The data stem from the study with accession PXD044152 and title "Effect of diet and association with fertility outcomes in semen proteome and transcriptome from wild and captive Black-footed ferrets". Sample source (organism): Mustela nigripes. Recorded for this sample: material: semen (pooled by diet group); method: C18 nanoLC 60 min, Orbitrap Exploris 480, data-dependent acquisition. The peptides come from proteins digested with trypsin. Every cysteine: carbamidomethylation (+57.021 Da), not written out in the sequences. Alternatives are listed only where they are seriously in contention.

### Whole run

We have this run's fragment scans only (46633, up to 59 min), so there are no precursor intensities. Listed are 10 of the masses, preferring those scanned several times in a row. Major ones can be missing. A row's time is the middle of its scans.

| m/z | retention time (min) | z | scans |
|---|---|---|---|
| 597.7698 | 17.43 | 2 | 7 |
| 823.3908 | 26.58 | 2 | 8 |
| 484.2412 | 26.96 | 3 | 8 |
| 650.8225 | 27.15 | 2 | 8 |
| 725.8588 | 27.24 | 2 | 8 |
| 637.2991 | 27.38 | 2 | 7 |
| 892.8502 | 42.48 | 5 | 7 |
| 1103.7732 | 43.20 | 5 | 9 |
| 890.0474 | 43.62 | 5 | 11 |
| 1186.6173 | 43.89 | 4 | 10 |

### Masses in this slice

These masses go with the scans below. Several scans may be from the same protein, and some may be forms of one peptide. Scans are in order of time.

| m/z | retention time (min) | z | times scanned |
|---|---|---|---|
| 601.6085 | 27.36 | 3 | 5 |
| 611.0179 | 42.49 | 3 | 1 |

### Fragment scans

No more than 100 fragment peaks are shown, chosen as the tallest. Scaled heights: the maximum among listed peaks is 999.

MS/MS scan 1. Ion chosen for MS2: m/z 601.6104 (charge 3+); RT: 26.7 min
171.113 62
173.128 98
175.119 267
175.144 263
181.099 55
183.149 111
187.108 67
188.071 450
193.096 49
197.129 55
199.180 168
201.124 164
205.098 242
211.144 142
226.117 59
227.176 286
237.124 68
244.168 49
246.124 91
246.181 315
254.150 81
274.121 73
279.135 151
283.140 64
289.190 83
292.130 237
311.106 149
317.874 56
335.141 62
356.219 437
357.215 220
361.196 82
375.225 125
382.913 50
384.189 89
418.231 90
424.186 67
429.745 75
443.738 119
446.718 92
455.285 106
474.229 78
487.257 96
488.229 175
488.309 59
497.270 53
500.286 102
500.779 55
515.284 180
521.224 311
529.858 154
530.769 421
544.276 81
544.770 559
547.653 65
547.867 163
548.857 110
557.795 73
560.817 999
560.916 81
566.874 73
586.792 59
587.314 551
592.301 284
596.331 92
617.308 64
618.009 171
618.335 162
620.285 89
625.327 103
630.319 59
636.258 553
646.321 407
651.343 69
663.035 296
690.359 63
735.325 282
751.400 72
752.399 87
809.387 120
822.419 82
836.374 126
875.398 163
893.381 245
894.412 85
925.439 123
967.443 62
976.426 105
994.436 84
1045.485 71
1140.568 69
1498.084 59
Proposed sequence: KGTDIMYTGTVDCWR
Estimated confidence: 99%
From: ADP/ATP translocase (SLC25A5, A0A8U0RJ69, Mustela putorius)
Annotation:
y1 175.119
y2 361.196
y2²⁺ 181.099
y3 521.224
y4 636.258
y5 735.325
y6 836.374
y7 893.381
y8 994.436
b5 515.284
b6 646.321
b7 809.387
b9 967.443
y7-H2O 875.398
y8-H2O 976.426
b4-H2O 384.189
b5-H2O 497.270
b8-H2O²⁺ 446.718

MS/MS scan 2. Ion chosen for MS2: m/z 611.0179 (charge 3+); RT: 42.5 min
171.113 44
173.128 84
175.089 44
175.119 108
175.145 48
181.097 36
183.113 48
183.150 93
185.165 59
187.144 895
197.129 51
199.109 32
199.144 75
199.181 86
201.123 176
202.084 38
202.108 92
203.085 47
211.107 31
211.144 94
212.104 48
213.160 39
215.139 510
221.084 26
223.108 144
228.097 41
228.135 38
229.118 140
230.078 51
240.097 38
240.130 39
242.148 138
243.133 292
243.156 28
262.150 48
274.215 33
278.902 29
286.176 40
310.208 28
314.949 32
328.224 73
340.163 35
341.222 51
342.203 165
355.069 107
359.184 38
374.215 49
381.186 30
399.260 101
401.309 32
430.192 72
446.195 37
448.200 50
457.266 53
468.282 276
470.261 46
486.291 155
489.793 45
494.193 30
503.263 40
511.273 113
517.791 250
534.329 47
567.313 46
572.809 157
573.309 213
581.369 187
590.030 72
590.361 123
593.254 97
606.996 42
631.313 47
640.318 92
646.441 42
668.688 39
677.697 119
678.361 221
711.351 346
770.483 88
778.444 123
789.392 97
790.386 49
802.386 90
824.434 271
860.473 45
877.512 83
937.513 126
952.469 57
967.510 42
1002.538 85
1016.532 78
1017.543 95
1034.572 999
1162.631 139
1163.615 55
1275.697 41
Proposed sequence: TLIEVLQPLIAEHQAR
Estimated confidence: 99%
From: Tryptophan--tRNA ligase, cytoplasmic (WARS1, M3XUY7, Mustela putorius)
Annotation:
y1 175.119
y3 374.215
y4 511.273
y5 640.318
y6 711.351
y7 824.434
y8 937.513
y9 1034.572
y9²⁺ 517.791
y10 1162.631
b2 215.139
b3 328.224
b4 457.266
y9-NH3 1017.543
y10-H2O²⁺ 572.809
y10-NH3²⁺ 573.309
b2-H2O 197.129
b3-H2O 310.208
b8-NH3 877.512
a2 187.144
int(PL-CO) 183.150
int(VL-CO) 185.165
int(EV-CO) 201.123
int(EV-H2O) 211.107
int(PL) 211.144
int(VL) 213.160
int(EV) 229.118
int(LQ) 242.148
int(IE) 243.133
int(IEV) 342.203
int(EVLQ) 470.261

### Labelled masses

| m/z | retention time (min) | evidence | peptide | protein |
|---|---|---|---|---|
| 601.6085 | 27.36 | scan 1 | KGTDIMYTGTVDCWR | SLC25A5 |
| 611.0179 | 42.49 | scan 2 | TLIEVLQPLIAEHQAR | WARS1 |